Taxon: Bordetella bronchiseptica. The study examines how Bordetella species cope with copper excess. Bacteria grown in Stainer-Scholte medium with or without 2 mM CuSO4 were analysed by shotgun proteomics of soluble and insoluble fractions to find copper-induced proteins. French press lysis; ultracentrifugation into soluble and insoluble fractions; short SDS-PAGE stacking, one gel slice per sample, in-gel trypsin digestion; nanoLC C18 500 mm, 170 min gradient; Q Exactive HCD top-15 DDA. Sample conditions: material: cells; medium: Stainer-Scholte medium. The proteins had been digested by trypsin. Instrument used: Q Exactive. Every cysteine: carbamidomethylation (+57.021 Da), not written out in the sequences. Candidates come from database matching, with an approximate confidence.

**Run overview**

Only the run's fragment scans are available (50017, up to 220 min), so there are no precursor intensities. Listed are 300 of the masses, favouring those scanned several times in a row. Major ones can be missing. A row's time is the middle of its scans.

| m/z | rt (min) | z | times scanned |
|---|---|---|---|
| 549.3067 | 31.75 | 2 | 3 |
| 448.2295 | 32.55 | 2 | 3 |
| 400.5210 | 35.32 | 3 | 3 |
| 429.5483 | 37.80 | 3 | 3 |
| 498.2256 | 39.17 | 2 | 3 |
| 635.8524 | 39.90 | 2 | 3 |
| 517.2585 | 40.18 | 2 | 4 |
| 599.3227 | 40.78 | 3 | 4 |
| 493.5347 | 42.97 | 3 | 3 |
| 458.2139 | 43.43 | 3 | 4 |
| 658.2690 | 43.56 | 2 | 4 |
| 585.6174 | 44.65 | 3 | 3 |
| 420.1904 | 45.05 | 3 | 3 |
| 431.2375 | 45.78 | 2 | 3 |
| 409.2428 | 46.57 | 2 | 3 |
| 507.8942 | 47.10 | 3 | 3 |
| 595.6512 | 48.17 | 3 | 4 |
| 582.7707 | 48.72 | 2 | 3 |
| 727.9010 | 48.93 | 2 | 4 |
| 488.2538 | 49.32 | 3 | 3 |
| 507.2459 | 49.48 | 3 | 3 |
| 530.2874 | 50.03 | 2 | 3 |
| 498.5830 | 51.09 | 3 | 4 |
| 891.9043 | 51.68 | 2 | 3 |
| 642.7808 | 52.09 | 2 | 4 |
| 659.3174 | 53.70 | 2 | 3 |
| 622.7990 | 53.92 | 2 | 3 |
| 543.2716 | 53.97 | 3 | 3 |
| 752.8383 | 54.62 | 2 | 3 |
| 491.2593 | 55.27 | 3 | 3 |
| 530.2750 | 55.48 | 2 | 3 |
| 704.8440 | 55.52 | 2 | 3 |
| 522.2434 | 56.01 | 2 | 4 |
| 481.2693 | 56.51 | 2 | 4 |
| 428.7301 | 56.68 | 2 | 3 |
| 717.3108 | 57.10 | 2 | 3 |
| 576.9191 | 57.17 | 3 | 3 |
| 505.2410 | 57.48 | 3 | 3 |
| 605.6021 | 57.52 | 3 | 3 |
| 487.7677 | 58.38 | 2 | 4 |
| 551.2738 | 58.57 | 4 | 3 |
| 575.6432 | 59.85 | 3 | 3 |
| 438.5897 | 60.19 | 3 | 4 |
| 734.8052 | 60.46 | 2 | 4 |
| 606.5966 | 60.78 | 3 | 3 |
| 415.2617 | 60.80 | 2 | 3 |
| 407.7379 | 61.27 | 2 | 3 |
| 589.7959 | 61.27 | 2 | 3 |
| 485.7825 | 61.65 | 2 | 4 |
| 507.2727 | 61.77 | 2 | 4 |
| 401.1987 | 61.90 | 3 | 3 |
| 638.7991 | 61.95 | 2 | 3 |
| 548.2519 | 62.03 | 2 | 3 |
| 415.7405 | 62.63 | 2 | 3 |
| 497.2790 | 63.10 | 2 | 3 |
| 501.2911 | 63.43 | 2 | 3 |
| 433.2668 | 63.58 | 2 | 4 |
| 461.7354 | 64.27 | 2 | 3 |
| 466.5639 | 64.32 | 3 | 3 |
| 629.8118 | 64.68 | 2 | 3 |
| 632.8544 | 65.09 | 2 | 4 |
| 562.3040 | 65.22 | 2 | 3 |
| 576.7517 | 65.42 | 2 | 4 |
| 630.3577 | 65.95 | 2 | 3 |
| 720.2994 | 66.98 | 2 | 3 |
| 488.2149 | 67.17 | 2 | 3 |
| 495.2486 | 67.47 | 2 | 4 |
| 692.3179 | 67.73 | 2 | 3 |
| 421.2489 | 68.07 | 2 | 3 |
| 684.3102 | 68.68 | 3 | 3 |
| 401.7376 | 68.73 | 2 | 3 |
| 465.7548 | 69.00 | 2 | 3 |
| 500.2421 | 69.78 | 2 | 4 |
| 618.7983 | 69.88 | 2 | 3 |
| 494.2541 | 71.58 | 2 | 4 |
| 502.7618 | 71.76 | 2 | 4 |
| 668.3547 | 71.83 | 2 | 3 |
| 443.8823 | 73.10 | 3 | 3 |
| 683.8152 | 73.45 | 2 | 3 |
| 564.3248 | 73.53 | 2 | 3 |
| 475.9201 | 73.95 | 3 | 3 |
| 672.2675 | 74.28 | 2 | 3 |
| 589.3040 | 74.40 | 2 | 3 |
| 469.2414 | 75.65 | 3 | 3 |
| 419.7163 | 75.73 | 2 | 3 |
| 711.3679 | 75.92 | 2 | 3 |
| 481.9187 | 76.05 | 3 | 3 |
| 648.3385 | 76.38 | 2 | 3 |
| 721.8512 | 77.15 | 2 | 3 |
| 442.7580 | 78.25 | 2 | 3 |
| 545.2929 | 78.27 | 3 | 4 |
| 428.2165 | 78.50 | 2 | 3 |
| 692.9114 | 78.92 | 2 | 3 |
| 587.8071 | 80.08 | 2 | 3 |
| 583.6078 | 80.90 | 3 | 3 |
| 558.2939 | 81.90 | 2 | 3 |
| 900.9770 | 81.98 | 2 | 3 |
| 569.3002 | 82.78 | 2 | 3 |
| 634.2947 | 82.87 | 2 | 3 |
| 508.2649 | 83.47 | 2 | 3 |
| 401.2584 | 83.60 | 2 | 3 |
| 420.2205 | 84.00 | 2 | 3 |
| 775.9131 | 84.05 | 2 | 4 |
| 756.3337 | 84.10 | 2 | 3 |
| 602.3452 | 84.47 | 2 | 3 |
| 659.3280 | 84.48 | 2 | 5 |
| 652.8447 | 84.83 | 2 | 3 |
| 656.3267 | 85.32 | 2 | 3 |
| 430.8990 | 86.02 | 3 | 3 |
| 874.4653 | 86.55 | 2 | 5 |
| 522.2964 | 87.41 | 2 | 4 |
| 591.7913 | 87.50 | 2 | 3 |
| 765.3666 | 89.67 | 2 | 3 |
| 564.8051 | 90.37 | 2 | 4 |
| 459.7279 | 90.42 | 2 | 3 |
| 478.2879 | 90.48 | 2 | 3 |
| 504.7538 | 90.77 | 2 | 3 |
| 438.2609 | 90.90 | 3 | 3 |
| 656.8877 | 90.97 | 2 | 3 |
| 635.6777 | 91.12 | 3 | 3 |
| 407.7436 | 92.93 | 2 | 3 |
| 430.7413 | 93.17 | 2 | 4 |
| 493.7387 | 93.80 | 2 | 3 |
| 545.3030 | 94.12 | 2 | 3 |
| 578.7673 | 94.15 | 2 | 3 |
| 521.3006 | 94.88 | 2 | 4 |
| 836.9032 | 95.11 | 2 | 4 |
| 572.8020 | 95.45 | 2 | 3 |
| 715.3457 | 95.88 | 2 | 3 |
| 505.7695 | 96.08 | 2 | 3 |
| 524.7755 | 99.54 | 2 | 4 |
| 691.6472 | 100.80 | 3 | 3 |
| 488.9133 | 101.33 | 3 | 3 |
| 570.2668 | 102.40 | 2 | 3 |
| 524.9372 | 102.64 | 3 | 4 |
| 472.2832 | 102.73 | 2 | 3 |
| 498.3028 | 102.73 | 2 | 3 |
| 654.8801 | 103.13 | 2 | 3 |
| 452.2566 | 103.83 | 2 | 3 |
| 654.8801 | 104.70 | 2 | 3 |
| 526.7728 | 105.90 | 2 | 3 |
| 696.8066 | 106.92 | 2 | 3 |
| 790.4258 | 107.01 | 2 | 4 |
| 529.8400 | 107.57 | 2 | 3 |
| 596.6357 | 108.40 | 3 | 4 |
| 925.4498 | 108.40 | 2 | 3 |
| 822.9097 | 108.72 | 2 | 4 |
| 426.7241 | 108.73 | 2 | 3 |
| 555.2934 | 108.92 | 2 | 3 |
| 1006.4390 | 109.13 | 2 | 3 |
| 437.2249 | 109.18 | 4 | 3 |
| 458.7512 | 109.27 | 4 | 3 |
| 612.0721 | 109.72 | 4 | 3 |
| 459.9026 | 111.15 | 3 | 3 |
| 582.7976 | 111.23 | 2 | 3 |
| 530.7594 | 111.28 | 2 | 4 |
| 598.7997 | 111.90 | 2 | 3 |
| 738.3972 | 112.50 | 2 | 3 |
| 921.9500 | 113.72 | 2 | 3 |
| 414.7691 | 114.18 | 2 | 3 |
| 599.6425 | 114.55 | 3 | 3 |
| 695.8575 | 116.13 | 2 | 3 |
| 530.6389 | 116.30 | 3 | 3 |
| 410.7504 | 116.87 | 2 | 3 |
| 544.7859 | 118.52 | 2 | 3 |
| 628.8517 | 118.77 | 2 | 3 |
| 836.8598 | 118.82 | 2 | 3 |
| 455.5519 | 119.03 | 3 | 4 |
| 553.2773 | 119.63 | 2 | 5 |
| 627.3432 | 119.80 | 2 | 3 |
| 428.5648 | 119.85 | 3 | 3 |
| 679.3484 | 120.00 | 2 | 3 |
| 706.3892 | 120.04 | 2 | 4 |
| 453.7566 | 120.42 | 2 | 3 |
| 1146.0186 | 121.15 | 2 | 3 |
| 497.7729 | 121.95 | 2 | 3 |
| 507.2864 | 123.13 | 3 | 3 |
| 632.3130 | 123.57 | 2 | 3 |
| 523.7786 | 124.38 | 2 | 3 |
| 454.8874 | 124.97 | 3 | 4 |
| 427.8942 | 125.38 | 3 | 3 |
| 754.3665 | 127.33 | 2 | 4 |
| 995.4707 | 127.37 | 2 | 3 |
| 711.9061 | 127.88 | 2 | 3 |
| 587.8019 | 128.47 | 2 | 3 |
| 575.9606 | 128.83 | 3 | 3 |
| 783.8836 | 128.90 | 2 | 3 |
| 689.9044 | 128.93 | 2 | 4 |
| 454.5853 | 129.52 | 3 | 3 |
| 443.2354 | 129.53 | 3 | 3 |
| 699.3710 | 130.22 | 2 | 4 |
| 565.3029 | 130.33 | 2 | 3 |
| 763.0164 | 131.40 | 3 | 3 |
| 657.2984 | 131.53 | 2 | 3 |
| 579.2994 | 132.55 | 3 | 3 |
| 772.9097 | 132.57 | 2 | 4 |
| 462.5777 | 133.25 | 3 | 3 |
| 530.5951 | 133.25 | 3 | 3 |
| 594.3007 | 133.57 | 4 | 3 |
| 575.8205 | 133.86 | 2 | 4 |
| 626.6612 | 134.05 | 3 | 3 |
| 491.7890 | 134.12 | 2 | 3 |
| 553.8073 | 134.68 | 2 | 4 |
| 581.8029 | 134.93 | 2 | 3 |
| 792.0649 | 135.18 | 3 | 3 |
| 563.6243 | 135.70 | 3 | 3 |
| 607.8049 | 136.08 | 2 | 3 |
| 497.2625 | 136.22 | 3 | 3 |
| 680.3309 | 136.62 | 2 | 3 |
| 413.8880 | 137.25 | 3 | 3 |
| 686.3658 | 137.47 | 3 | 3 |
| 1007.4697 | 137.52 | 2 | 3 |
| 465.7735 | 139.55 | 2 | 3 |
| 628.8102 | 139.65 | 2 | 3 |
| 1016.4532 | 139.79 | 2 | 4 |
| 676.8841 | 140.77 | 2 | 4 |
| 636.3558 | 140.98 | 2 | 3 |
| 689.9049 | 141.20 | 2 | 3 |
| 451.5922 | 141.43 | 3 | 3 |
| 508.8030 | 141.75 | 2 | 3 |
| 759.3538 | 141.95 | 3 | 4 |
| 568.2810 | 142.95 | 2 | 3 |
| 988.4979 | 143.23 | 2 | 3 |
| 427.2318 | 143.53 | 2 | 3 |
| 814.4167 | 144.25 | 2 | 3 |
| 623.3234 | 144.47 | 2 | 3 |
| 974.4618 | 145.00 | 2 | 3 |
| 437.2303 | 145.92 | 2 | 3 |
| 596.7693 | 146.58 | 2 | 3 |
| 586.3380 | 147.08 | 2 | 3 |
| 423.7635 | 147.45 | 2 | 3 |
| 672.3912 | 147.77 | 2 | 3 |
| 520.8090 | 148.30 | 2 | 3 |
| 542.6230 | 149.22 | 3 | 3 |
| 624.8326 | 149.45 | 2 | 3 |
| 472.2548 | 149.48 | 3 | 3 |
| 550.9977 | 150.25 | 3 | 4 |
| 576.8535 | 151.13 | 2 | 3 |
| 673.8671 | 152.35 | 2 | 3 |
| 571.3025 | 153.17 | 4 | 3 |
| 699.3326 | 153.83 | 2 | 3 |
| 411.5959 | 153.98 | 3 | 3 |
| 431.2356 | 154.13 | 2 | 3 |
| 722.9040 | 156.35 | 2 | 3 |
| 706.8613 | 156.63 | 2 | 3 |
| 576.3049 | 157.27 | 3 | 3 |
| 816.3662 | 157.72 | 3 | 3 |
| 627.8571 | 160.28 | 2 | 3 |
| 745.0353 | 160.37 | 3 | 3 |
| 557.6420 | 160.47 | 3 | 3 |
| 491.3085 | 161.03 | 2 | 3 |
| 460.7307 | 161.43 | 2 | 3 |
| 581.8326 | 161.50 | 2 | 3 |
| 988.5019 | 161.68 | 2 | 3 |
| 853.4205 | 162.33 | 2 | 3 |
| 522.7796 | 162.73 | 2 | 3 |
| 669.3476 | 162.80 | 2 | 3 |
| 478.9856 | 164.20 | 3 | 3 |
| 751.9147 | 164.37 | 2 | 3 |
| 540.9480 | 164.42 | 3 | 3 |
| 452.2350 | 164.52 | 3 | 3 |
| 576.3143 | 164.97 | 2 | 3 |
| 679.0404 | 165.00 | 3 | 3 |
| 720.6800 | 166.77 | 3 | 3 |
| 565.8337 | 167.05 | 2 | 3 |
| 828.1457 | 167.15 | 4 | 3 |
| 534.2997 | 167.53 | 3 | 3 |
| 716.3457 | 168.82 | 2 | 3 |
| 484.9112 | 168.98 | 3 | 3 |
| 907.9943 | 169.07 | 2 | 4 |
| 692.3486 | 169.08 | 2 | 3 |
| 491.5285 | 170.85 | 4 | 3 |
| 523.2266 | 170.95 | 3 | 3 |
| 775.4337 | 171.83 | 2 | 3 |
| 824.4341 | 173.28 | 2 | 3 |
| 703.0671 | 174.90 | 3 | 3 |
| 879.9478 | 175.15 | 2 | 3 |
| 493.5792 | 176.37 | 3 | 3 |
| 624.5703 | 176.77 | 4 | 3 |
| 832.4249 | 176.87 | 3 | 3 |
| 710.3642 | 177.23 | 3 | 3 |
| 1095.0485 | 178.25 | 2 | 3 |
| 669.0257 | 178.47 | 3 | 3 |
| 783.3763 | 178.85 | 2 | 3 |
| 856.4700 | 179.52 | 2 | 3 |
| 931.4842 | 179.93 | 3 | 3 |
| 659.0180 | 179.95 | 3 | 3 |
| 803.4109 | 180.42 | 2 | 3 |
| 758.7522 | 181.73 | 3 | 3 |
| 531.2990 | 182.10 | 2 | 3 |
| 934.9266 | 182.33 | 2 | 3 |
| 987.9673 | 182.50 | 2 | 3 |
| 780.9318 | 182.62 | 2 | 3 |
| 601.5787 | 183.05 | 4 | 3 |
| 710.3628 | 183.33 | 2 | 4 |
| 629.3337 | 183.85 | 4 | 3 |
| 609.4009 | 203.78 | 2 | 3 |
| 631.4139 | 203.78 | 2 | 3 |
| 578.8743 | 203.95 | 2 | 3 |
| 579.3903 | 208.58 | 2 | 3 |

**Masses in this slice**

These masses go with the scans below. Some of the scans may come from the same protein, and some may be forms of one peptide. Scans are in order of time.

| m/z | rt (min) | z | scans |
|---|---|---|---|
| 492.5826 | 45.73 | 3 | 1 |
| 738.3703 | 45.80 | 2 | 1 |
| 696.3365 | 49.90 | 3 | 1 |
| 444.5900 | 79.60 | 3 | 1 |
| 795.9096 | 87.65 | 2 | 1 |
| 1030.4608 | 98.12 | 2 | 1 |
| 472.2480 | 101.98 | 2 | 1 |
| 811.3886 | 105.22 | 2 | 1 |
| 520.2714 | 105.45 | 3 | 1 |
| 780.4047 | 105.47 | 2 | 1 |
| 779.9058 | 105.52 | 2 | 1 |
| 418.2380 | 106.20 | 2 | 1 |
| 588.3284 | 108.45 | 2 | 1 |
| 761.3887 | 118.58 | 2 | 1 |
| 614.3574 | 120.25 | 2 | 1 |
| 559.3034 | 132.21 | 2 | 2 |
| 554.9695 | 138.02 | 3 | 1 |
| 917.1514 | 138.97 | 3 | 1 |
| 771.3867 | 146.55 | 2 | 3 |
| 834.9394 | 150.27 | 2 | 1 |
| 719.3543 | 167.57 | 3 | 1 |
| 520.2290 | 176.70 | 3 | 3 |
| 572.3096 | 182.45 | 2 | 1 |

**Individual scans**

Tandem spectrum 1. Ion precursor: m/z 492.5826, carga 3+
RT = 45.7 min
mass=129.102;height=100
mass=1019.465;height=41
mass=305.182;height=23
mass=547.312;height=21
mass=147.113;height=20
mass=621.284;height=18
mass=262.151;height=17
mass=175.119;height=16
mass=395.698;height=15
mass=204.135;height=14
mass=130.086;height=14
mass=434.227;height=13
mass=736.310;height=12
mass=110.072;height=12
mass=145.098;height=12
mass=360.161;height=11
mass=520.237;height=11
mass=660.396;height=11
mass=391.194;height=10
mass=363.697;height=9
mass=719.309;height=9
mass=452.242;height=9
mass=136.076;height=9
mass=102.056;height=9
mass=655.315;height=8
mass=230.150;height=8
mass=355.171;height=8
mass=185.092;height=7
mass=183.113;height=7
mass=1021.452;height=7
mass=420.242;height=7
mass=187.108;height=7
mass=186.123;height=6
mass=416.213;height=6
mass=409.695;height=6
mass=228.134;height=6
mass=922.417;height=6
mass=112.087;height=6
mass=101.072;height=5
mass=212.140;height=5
Ions assigned: y1 (175.119) | y2 (262.151) | y3 (391.194) | y4 (520.237) | y5 (621.284) | y6 (736.310) | y8 (922.417) | y9 (1019.465) | b2 (228.134) | immonium E (102.056) | immonium R-NH3 (112.087)
Candidate sequences:
* INTKPSVDTEESR | 99%
Looks chimeric with: RM[Oxidation]DKGDVIIETGK [z=3] - y1 (147.113) | y2 (204.135) | y3 (305.182) | y4 (434.227) | y5 (547.312) | y6 (660.396)

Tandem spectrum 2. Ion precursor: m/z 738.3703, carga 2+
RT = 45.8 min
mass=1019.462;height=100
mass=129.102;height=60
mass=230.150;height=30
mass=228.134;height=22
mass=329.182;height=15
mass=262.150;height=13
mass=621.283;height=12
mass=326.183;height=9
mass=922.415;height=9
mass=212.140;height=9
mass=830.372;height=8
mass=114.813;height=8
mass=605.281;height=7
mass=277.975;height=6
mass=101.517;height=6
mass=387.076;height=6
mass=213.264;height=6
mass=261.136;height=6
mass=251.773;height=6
Same neutral mass as scan 1, in a different charge state and at about the same time. Shared peaks include scan 1's b2, y2, y5, y8 and y9.
Ions assigned: y2 (262.150) | y5 (621.283) | y8 (922.415) | y9 (1019.462) | b2 (228.134) | b3 (329.182) | TK-H2O internal (212.140) | TK internal (230.150)
Candidate sequences:
* INTKPSVDTEESR | 99%

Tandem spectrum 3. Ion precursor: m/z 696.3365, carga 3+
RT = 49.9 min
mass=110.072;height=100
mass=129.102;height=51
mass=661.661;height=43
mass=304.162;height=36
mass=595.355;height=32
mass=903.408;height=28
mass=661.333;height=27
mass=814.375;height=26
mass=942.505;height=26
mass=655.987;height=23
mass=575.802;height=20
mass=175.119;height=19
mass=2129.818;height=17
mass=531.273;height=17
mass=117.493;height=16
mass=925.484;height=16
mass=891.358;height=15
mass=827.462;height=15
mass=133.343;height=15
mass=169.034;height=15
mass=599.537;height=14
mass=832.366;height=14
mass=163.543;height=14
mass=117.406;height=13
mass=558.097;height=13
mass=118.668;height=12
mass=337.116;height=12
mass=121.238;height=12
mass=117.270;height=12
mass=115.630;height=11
Ions assigned: no assignments
Candidate sequences: not identified

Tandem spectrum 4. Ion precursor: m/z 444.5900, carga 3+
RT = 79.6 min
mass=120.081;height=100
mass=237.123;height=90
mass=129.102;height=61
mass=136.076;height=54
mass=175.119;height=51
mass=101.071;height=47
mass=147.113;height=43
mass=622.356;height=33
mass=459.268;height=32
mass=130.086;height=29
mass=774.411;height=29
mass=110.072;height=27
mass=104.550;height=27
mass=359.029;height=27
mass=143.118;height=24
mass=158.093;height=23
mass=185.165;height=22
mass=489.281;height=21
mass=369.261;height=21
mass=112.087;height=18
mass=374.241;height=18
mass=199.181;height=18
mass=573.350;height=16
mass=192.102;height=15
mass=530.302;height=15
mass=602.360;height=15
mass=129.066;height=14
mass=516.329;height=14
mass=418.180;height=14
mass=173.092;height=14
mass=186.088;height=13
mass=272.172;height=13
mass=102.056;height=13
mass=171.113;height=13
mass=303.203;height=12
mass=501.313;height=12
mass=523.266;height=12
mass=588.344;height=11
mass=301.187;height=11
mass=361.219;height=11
Ions assigned: y1 (175.119) | y4 (459.268) | y5 (530.302) | b3 (369.261) | b4 (516.329) | b5 (573.350) | y1-NH3 (158.093) | b2-NH3²⁺ (120.081) | immonium Q (101.071) | immonium R-NH3 (112.087)
Candidate sequences:
* RVLFGQTAANVR | 99%

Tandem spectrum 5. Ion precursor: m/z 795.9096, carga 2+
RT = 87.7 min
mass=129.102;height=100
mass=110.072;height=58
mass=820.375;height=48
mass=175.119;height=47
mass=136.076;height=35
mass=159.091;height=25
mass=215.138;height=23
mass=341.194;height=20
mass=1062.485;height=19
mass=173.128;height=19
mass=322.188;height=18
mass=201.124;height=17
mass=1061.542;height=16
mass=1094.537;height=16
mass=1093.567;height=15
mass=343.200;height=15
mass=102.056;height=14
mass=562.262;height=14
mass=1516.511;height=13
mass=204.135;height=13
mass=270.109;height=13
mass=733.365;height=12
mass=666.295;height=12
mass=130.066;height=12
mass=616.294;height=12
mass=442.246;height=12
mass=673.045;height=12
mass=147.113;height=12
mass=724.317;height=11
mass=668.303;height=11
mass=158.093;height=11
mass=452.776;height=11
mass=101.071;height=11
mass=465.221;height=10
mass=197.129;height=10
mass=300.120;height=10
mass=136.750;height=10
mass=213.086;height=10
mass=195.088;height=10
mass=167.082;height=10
Ions assigned: y1 (147.113) | y2 (204.135) | y3 (341.194) | y4 (442.246) | y6 (733.365) | y9 (1061.542) | b3 (343.200) | y1-H2O (129.102) | immonium Q (101.071) | immonium H (110.072) | immonium Y (136.076) | immonium W (159.091)
Candidate sequences:
* KVDWTQVYQTHGK selected as M+1 | 99%

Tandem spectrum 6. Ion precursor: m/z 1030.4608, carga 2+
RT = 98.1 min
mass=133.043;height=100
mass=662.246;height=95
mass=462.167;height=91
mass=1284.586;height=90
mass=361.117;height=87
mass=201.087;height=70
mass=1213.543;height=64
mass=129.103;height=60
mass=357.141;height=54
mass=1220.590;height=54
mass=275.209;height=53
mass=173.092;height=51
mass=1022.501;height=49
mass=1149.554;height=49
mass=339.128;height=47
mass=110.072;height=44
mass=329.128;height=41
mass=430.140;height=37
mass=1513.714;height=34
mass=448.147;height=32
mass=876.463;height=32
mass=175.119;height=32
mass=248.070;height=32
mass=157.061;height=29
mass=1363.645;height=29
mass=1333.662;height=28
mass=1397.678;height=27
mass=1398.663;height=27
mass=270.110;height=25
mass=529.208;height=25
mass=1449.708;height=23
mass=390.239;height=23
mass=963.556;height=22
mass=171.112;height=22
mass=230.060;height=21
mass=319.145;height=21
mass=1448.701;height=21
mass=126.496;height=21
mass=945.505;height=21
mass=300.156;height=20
Ions assigned: no assignments
Candidate sequences: unidentified

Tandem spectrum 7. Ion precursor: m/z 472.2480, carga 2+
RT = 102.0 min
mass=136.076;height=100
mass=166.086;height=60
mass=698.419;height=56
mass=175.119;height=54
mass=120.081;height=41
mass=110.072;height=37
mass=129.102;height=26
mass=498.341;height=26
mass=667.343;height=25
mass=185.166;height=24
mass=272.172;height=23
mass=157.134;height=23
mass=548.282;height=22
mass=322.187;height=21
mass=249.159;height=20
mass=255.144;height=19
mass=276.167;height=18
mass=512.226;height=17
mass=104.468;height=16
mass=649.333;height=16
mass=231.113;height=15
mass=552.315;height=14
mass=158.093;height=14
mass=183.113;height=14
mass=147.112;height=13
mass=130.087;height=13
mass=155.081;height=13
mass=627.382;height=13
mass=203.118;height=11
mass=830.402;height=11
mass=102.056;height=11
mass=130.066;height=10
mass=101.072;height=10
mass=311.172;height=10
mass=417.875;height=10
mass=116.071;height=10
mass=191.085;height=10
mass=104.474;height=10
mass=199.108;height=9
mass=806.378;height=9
Ions assigned: y1 (175.119) | y2 (276.167) | y4 (552.315) | y5 (667.343) | y6 (830.402) | y1-NH3 (158.093) | y5-H2O (649.333) | a2 (249.159) | immonium Y (136.076)
Candidate sequences:
* LYDYITR | 90%

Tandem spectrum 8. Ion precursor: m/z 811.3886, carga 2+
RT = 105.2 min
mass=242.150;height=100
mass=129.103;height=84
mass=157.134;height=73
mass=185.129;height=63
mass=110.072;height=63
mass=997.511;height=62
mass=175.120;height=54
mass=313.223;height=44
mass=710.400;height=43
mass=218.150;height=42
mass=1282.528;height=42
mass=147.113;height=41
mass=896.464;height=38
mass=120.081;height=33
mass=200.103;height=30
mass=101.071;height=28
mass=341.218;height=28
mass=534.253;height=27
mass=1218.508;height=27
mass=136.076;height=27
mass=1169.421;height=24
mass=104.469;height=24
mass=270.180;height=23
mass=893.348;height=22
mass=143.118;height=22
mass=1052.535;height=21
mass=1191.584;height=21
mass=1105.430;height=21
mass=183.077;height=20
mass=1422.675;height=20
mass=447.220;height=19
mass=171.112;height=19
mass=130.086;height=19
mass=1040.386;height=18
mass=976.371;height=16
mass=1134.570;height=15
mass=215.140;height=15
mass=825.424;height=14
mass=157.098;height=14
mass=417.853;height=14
Ions assigned: y1 (175.120) | y6 (710.400) | y7 (825.424) | y8 (896.464) | y9 (997.511) | y10 (1134.570) | y11 (1191.584) | y14 (1422.675) | b2 (200.103) | b2-NH3 (183.077) | immonium Q (101.071) | immonium H (110.072) | immonium F (120.081)
Candidate sequences:
* AQGSSGHTADFAFAVR | 99%
Looks chimeric with: AIGVLEM[Oxidation]DDESGGDAK [z=2] - y1 (147.113) | b2 (185.129) | y2 (218.150) | b3 (242.150) | b4 (341.218) | y5 (447.220) | y6 (534.253) | y9 (893.348) | y10 (1040.386) | y11 (1169.421)

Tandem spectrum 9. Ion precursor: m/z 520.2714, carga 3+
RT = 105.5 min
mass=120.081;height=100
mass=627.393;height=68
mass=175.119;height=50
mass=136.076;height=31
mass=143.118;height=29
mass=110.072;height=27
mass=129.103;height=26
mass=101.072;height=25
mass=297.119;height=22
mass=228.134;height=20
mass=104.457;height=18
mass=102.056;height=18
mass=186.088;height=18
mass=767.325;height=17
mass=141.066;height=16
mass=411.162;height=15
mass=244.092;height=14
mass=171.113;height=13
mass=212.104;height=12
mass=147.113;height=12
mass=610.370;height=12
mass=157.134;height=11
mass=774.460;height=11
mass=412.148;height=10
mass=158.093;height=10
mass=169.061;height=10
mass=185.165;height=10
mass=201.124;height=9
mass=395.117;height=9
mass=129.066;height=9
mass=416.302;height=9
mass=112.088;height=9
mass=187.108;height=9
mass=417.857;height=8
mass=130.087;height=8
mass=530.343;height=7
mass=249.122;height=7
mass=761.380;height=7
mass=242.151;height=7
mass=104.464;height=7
Ions assigned: y1 (175.119) | y3 (416.302) | y4 (530.343) | y5 (627.393) | y6 (774.460) | b2 (186.088) | y5-NH3 (610.370) | b2-NH3 (169.061) | b3-NH3 (297.119) | b4-H2O (411.162) | b4-NH3 (412.148) | b7-H2O (767.325) | a1 (101.072) | a2 (158.093) | PN internal (212.104) | LN internal (228.134) | QD internal (244.092) | immonium E (102.056) | immonium R-NH3 (112.088) | immonium F (120.081)
Candidate sequences:
* QGQDLNEFPNLKR | 99%

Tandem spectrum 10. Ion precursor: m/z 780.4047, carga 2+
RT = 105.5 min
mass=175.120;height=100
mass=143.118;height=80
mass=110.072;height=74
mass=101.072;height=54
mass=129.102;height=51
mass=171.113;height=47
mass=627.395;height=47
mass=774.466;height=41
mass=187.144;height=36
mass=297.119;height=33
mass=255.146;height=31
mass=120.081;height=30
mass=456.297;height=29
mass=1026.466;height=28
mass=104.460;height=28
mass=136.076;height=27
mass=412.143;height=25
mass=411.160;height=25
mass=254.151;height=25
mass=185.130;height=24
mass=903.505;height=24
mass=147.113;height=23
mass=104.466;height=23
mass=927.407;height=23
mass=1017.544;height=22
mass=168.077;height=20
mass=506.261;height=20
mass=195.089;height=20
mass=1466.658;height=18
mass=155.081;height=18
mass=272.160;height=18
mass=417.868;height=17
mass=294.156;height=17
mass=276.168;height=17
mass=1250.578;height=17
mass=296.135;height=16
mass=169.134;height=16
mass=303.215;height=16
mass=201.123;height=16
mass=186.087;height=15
Ions assigned: y1 (175.120) | y2 (303.215) | y5 (627.395) | y6 (774.466) | y7 (903.505) | y8 (1017.544) | b2 (186.087) | b2-H2O (168.077) | b3-H2O (296.135) | b3-NH3 (297.119) | b4-H2O (411.160) | b4-NH3 (412.143) | a1 (101.072) | immonium F (120.081)
Candidate sequences:
* QGQDLNEFPNLKR selected as M+1 | 99%

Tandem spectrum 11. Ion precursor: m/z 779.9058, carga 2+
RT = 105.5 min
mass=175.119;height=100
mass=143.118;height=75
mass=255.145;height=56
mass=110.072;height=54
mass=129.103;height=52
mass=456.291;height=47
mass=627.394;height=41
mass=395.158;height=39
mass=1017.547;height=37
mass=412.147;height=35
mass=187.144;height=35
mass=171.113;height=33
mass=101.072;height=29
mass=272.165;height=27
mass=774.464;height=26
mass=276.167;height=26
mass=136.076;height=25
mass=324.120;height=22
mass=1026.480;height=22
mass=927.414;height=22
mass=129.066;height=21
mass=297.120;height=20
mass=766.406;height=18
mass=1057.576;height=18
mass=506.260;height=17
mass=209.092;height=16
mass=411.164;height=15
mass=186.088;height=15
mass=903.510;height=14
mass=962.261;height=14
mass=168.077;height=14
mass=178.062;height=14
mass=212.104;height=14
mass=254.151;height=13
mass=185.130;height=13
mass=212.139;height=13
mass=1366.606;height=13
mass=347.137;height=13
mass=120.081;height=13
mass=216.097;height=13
Same neutral mass as scan 9, in a different charge state and at about the same time. The peaks in common include that scan's b2, y1, y5 and y6.
Ions assigned: y1 (175.119) | y5 (627.394) | y6 (774.464) | y7 (903.510) | y8 (1017.547) | b2 (186.088) | b2-H2O (168.077) | b3-NH3 (297.120) | b4-H2O (411.164) | b4-NH3 (412.147) | a1 (101.072) | immonium F (120.081)
Candidate sequences:
* QGQDLNEFPNLKR | 99%

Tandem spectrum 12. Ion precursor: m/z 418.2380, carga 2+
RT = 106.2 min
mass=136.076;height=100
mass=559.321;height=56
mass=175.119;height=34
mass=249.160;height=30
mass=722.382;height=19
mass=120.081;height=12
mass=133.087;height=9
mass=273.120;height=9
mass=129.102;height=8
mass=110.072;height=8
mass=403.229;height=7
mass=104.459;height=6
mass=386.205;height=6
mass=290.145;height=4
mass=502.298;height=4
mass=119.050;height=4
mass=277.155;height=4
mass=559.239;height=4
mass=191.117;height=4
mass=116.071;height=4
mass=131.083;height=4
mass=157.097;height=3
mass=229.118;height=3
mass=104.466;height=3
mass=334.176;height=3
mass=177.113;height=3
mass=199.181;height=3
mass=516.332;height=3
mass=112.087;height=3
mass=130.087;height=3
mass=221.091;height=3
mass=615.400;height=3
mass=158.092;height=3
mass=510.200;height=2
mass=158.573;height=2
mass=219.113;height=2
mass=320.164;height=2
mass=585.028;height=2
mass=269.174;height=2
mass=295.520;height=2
Ions assigned: y1 (175.119) | y2 (290.145) | y3 (403.229) | y4 (502.298) | y5 (559.321) | y6 (722.382) | b2 (277.155) | b3 (334.176) | y1-NH3 (158.092) | y2-NH3 (273.120) | y3-NH3 (386.205) | a2 (249.160) | GV-CO internal (129.102) | GV internal (157.097) | YG internal (221.091) | LD internal (229.118) | immonium R-NH3 (112.087) | immonium Y (136.076)
Candidate sequences:
* LYGVLDR | 99%

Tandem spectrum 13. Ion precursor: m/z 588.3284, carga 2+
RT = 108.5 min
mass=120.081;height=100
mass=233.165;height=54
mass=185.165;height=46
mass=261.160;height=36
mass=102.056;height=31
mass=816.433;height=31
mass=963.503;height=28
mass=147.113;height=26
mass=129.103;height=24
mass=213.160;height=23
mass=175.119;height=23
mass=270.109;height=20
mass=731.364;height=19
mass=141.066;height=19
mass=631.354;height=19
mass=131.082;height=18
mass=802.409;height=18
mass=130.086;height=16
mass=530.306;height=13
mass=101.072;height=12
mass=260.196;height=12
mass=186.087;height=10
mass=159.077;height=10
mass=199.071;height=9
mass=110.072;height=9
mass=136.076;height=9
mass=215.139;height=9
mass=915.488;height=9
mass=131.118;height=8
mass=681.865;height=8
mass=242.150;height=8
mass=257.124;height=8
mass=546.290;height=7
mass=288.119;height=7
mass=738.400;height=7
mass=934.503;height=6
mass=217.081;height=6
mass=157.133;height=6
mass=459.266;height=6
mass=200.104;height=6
Against scan 4, this peptide measures about 156.11 Da lighter. Shared peaks include that scan's y1, y4 and y5. Moved by the same mass: scan 4's b3 to 213.160 (b2 here).
Ions assigned: y1 (175.119) | y4 (459.266) | y5 (530.306) | y6 (631.354) | y8 (816.433) | y9 (963.503) | b2 (213.160) | a2 (185.165) | AAN internal (257.124) | immonium Q (101.072) | immonium F (120.081)
Candidate sequences:
* VLFGQTAANVR | 99%

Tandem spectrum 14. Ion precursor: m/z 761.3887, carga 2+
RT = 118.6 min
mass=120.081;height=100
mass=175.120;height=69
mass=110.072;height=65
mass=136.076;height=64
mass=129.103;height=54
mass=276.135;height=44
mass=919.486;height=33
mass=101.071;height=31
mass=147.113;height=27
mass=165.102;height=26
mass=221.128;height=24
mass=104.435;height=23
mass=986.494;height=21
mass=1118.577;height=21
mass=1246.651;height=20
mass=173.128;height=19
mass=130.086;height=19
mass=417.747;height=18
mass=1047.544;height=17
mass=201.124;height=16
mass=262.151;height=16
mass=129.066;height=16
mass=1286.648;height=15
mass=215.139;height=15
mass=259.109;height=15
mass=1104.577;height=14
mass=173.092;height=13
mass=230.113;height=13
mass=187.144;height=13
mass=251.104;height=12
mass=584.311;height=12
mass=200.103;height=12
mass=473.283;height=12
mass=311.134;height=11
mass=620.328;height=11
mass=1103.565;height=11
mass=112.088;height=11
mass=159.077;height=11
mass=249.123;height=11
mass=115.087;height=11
Ions assigned: y1 (175.120) | y2 (262.151) | y9 (919.486) | y10 (1047.544) | y11 (1118.577) | y12 (1246.651) | b2 (276.135) | b2-NH3 (259.109) | immonium Q (101.071) | immonium R-NH3 (112.088) | immonium F (120.081)
Candidate sequences:
* FQQAQGELSSALSR | 99%

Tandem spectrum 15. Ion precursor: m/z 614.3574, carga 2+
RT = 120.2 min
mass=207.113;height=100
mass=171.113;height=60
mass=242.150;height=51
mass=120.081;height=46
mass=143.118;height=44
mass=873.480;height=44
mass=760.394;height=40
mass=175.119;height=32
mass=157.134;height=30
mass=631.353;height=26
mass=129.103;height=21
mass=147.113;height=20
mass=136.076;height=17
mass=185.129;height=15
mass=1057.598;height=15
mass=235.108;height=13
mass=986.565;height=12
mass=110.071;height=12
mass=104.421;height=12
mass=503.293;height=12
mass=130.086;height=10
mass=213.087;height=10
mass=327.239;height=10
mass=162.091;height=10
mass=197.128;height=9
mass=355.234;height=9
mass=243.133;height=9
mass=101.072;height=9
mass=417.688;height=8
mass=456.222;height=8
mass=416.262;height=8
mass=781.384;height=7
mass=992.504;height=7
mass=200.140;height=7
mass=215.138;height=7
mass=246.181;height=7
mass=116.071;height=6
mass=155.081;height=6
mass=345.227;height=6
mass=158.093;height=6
Ions assigned: y1 (175.119) | y3 (345.227) | y4 (416.262) | y5 (503.293) | y6 (631.353) | y7 (760.394) | y8 (873.480) | y9 (986.565) | y10 (1057.598) | b2 (171.113) | b3 (242.150) | b4 (355.234) | y1-NH3 (158.093) | a2 (143.118) | a4 (327.239) | AI-CO internal (157.134) | AI internal (185.129) | LE-CO internal (215.138) | LE internal (243.133) | immonium Q (101.072)
Candidate sequences:
* AVAILEQSAAVR | 99%

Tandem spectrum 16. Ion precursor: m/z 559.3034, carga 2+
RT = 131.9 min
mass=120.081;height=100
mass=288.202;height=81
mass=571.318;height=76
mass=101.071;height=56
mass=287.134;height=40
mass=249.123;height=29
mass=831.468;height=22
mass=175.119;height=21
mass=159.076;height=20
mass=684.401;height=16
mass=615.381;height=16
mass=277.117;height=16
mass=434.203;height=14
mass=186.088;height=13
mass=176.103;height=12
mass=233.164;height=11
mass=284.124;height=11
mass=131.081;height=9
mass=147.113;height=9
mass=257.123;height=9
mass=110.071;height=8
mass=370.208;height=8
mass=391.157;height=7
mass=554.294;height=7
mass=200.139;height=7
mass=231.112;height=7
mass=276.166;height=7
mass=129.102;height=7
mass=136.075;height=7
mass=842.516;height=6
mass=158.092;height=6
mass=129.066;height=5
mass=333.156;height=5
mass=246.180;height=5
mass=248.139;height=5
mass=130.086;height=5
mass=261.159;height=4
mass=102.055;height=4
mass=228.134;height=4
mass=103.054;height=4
Ions assigned: y1 (175.119) | y2 (288.202) | y5 (571.318) | y6 (684.401) | y7 (831.468) | b2 (159.076) | b3 (287.134) | b4 (434.203) | y1-NH3 (158.092) | y5-NH3 (554.294) | a2 (131.081) | GQ internal (186.088) | FI-CO internal (233.164) | FI internal (261.159) | PAD internal (284.124) | GQF internal (333.156) | immonium Q (101.071) | immonium F (120.081)
Candidate sequences:
* TGQFIPADLR | 99%

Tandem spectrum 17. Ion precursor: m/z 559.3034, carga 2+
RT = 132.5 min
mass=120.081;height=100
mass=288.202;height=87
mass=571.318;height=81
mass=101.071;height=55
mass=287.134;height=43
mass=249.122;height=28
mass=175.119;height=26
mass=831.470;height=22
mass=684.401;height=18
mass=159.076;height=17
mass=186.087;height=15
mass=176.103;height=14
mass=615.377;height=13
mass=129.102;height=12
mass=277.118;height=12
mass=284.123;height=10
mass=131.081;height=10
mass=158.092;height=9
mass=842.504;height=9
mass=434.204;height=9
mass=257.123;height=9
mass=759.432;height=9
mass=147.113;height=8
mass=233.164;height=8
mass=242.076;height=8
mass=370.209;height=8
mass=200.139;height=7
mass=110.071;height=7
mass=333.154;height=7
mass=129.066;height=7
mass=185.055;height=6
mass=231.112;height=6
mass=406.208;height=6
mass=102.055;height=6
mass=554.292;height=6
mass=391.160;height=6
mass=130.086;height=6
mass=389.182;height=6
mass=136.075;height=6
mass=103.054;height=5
The same precursor as scan 16. Recurring here: scan 16's b2, b3, b4, y1, y2, y5, y6 and y7.
Ions assigned: y1 (175.119) | y2 (288.202) | y5 (571.318) | y6 (684.401) | y7 (831.470) | b2 (159.076) | b3 (287.134) | b4 (434.204) | y1-NH3 (158.092) | y5-NH3 (554.292) | a2 (131.081) | a4 (406.208) | GQ internal (186.087) | PAD internal (284.123) | GQF internal (333.154) | immonium Q (101.071) | immonium F (120.081)
Candidate sequences:
* TGQFIPADLR | 99%

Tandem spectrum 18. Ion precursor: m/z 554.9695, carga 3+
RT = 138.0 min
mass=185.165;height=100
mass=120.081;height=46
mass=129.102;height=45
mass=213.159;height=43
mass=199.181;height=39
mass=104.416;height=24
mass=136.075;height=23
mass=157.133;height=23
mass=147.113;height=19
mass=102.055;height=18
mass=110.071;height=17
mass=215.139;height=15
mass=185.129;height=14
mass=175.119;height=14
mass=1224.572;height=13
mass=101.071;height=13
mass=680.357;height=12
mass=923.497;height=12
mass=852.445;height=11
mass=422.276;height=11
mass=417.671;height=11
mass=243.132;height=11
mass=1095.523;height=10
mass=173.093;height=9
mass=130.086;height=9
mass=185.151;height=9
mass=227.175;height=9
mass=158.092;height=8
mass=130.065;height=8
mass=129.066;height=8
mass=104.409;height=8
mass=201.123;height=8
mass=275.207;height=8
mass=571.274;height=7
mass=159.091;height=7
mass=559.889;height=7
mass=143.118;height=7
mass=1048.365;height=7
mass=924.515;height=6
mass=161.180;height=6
Ions assigned: y1 (147.113) | y2 (275.207) | y3 (422.276) | y5 (680.357) | y7 (852.445) | y10 (1095.523) | y11 (1224.572) | b2 (213.159) | y1-H2O (129.102) | y1-NH3 (130.086) | a2 (185.165) | GA-CO internal (101.071) | GA internal (129.066) | AT internal (173.093) | IL-CO internal (199.181) | LE-CO internal (215.139) | IL internal (227.175) | LE internal (243.132) | immonium E (102.055) | immonium F (120.081)
Candidate sequences:
* LVILEDGATAEEFKK | 99%

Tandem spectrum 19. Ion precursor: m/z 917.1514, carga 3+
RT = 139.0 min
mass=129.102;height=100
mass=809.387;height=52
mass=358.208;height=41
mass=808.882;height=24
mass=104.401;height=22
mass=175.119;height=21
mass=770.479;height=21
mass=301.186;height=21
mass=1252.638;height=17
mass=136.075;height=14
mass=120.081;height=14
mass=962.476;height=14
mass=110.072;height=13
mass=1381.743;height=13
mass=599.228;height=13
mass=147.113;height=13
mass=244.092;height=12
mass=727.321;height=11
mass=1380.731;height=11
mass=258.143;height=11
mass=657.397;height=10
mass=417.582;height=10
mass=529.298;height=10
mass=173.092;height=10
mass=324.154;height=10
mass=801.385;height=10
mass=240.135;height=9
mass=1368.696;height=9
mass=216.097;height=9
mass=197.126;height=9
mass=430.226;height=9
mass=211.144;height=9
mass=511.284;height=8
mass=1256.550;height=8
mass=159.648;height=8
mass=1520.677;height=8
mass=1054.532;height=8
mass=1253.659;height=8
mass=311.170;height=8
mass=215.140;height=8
Ions assigned: no assignments
Candidate sequences: none found

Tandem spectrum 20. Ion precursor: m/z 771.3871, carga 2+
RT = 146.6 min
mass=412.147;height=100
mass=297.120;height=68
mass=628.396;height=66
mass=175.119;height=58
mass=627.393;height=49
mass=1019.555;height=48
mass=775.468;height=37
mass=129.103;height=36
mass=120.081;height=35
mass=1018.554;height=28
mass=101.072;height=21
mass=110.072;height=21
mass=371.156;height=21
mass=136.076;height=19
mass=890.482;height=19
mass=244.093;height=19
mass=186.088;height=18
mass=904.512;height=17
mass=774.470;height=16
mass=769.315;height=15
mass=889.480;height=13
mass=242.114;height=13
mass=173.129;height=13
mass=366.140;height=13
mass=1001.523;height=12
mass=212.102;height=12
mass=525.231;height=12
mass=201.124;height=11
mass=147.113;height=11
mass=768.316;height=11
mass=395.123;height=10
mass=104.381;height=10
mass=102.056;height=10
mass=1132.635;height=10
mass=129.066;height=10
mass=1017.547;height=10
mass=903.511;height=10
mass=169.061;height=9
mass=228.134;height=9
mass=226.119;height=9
Relative to scan 9, the neutral mass is about 17.03 Da lighter. Recurring here: that scan's y1, y5 and y6. Moved by the same mass: that scan's b2 to 169.061.
Ions assigned: y1 (175.119) | y5 (627.393) | y6 (774.470) | y7 (903.511) | y8 (1017.547) | b2 (169.061) | b3 (297.120) | b4 (412.147) | b5 (525.231) | b7 (768.316) | b4-NH3 (395.123) | GQ internal (186.088) | PN internal (212.102) | LN internal (228.134) | QD internal (244.093) | immonium Q (101.072) | immonium E (102.056) | immonium F (120.081)
Candidate sequences:
* [Gln->pyro-Glu]-QGQDLNEFPNLKR | 99%

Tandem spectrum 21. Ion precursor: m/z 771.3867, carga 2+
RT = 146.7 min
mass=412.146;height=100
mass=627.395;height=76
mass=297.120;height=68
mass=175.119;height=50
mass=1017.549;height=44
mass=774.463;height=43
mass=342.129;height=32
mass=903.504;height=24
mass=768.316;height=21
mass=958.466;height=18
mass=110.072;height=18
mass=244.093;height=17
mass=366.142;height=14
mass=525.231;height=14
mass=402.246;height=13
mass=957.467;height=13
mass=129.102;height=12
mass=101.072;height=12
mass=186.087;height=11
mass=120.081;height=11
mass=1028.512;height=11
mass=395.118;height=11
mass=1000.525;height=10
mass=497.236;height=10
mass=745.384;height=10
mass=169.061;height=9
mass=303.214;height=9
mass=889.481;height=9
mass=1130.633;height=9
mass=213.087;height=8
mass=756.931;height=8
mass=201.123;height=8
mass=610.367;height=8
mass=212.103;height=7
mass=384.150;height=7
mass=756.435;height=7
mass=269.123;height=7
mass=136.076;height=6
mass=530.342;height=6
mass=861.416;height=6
Same precursor as scan 20 and at about the same time. The peaks in common include that scan's b4, b5, b7, y1, y5, y6, y7 and y8.
Ions assigned: y1 (175.119) | y2 (303.214) | y4 (530.342) | y5 (627.395) | y6 (774.463) | y7 (903.504) | y8 (1017.549) | y9 (1130.633) | b2 (169.061) | b3 (297.120) | b4 (412.146) | b5 (525.231) | b7 (768.316) | y5-NH3 (610.367) | y8-NH3 (1000.525) | b4-NH3 (395.118) | a3 (269.123) | a4 (384.150) | a5 (497.236) | GQ internal (186.087) | PN internal (212.103) | QD internal (244.093) | immonium Q (101.072) | immonium F (120.081)
Candidate sequences:
* [Gln->pyro-Glu]-QGQDLNEFPNLKR | 99%

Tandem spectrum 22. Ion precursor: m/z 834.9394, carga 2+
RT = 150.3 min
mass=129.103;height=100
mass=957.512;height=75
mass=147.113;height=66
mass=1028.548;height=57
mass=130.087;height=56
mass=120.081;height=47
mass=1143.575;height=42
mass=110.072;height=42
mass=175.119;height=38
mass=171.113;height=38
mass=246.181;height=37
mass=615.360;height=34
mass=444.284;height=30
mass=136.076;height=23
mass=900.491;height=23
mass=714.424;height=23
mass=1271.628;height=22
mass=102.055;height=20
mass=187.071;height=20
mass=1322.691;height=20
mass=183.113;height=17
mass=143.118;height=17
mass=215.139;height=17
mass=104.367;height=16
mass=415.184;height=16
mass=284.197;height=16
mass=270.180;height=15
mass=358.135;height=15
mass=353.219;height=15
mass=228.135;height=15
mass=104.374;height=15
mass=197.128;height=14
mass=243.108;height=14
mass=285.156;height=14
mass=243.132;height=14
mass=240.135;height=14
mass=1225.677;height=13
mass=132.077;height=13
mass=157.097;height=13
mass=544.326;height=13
Ions assigned: y1 (175.119) | y5 (544.326) | y6 (615.360) | y7 (714.424) | y9 (900.491) | y10 (957.512) | y11 (1028.548) | y12 (1143.575) | y13 (1271.628) | b2 (171.113) | b3 (284.197) | a2 (143.118) | GLN internal (285.156) | NQD internal (358.135) | immonium E (102.055)
Candidate sequences:
* LGLNQDAGGEVAANLAR | 99%

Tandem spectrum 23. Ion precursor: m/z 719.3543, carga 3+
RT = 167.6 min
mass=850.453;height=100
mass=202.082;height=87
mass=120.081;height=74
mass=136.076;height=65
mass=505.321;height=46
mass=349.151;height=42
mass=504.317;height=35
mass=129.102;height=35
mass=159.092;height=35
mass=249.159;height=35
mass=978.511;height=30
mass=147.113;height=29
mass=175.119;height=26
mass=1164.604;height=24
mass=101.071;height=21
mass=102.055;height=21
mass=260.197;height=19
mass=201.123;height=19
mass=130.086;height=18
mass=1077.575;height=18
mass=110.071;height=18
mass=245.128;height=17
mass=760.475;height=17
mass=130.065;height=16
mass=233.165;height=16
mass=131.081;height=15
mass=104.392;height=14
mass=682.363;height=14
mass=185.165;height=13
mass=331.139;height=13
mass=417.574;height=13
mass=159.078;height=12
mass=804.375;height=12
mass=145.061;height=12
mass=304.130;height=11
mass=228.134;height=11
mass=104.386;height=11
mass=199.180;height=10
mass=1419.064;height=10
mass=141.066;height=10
Ions assigned: y1 (175.119) | y6 (682.363) | y8 (850.453) | y9 (978.511) | y10 (1077.575) | y11 (1164.604) | b2 (202.082) | b3 (349.151) | b3-H2O (331.139) | AS-CO internal (131.081) | AS-H2O internal (141.066) | SG internal (145.061) | AS internal (159.078) | VQ internal (228.134) | immonium Q (101.071) | immonium E (102.055) | immonium H (110.071) | immonium F (120.081) | immonium W (159.092)
Candidate sequences:
* SNFLEASGWSVQPAGEHAIR | 90%

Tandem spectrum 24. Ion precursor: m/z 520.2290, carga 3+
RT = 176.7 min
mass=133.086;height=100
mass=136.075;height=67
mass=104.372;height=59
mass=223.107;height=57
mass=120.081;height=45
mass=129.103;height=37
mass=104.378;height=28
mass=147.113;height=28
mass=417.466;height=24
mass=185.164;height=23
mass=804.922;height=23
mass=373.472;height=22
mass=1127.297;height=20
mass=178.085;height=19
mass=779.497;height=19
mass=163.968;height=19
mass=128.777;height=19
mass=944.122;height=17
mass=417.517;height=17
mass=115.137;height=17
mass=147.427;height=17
Ions assigned: no assignments
Candidate sequences: no reliable match

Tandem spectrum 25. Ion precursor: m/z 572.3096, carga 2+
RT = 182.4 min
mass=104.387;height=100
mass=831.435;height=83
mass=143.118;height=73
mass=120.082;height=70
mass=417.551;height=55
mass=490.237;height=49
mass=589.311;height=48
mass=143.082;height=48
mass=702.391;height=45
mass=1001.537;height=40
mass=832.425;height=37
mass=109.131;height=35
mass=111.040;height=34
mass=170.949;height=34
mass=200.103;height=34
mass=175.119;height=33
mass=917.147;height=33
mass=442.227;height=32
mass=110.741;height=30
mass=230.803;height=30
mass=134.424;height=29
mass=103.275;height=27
Ions assigned: no assignments
Candidate sequences: unassigned

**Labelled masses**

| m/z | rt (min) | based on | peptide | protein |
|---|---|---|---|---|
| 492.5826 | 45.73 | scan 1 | INTKPSVDTEESR | Glutathione S-transferase (A0ABR4RJC6) |
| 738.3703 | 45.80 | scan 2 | INTKPSVDTEESR | Glutathione S-transferase (A0ABR4RJC6) |
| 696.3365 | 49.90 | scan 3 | no label | - |
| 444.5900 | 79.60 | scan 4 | RVLFGQTAANVR | Glutathione S-transferase (A0ABR4RJC6) |
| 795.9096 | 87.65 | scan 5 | KVDWTQVYQTHGK selected as M+1 | DUF1828 domain-containing protein (A0A0H3LK91) |
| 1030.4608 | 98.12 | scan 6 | no label | - |
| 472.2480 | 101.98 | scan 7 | LYDYITR | fliS |
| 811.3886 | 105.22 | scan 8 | AQGSSGHTADFAFAVR | DUF1828 domain-containing protein (A0A0H3LK91) |
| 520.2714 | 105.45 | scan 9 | QGQDLNEFPNLKR | Glutathione S-transferase (A0ABR4RJC6) |
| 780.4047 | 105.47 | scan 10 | QGQDLNEFPNLKR selected as M+1 | Glutathione S-transferase (A0ABR4RJC6) |
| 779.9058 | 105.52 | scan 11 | QGQDLNEFPNLKR | Glutathione S-transferase (A0ABR4RJC6) |
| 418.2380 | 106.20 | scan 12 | LYGVLDR | Glutathione S-transferase (A0ABR4RJC6) |
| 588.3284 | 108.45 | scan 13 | VLFGQTAANVR | Glutathione S-transferase (A0ABR4RJC6) |
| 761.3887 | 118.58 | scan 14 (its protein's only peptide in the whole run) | FQQAQGELSSALSR | LemA family protein (A0ABR4RLH9) (rests on one peptide) |
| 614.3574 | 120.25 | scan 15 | AVAILEQSAAVR | DUF1828 domain-containing protein (A0A0H3LK91) |
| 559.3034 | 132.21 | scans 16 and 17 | TGQFIPADLR | Glutathione S-transferase (A0ABR4RJC6) |
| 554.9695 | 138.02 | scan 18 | LVILEDGATAEEFKK | DUF1828 domain-containing protein (A0A0H3LK91) |
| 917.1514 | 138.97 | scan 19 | no label | - |
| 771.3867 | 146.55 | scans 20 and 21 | [Gln->pyro-Glu]-QGQDLNEFPNLKR | Glutathione S-transferase (A0ABR4RJC6) |
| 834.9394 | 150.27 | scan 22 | LGLNQDAGGEVAANLAR | fliS |
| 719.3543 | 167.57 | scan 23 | SNFLEASGWSVQPAGEHAIR | DUF1828 domain-containing protein (A0A0H3LK91) |
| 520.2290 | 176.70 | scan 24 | no label | - |
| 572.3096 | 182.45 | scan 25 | no label | - |

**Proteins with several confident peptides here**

- Scans 1, 2, 4, 9, 10, 11, 12, 13, 16, 17, 20 and 21: 6 peptides of Glutathione S-transferase (L490_2703, A0ABR4RJC6). These scans cover residues 83-92, 140-146, 175-187 and 208-232 of its 233 residues.
- Scans 5, 8, 15, 18 and 23: 5 peptides of DUF1828 domain-containing protein (BB1651, A0A0H3LK91). These scans cover residues 2-21, 153-168, 188-200 and 214-240 of its 254 residues.
- Scans 7 and 22: 2 peptides of Flagellar secretion chaperone FliS (fliS, A0ABR4RIS0). These scans cover residues 78-101 of its 142 residues.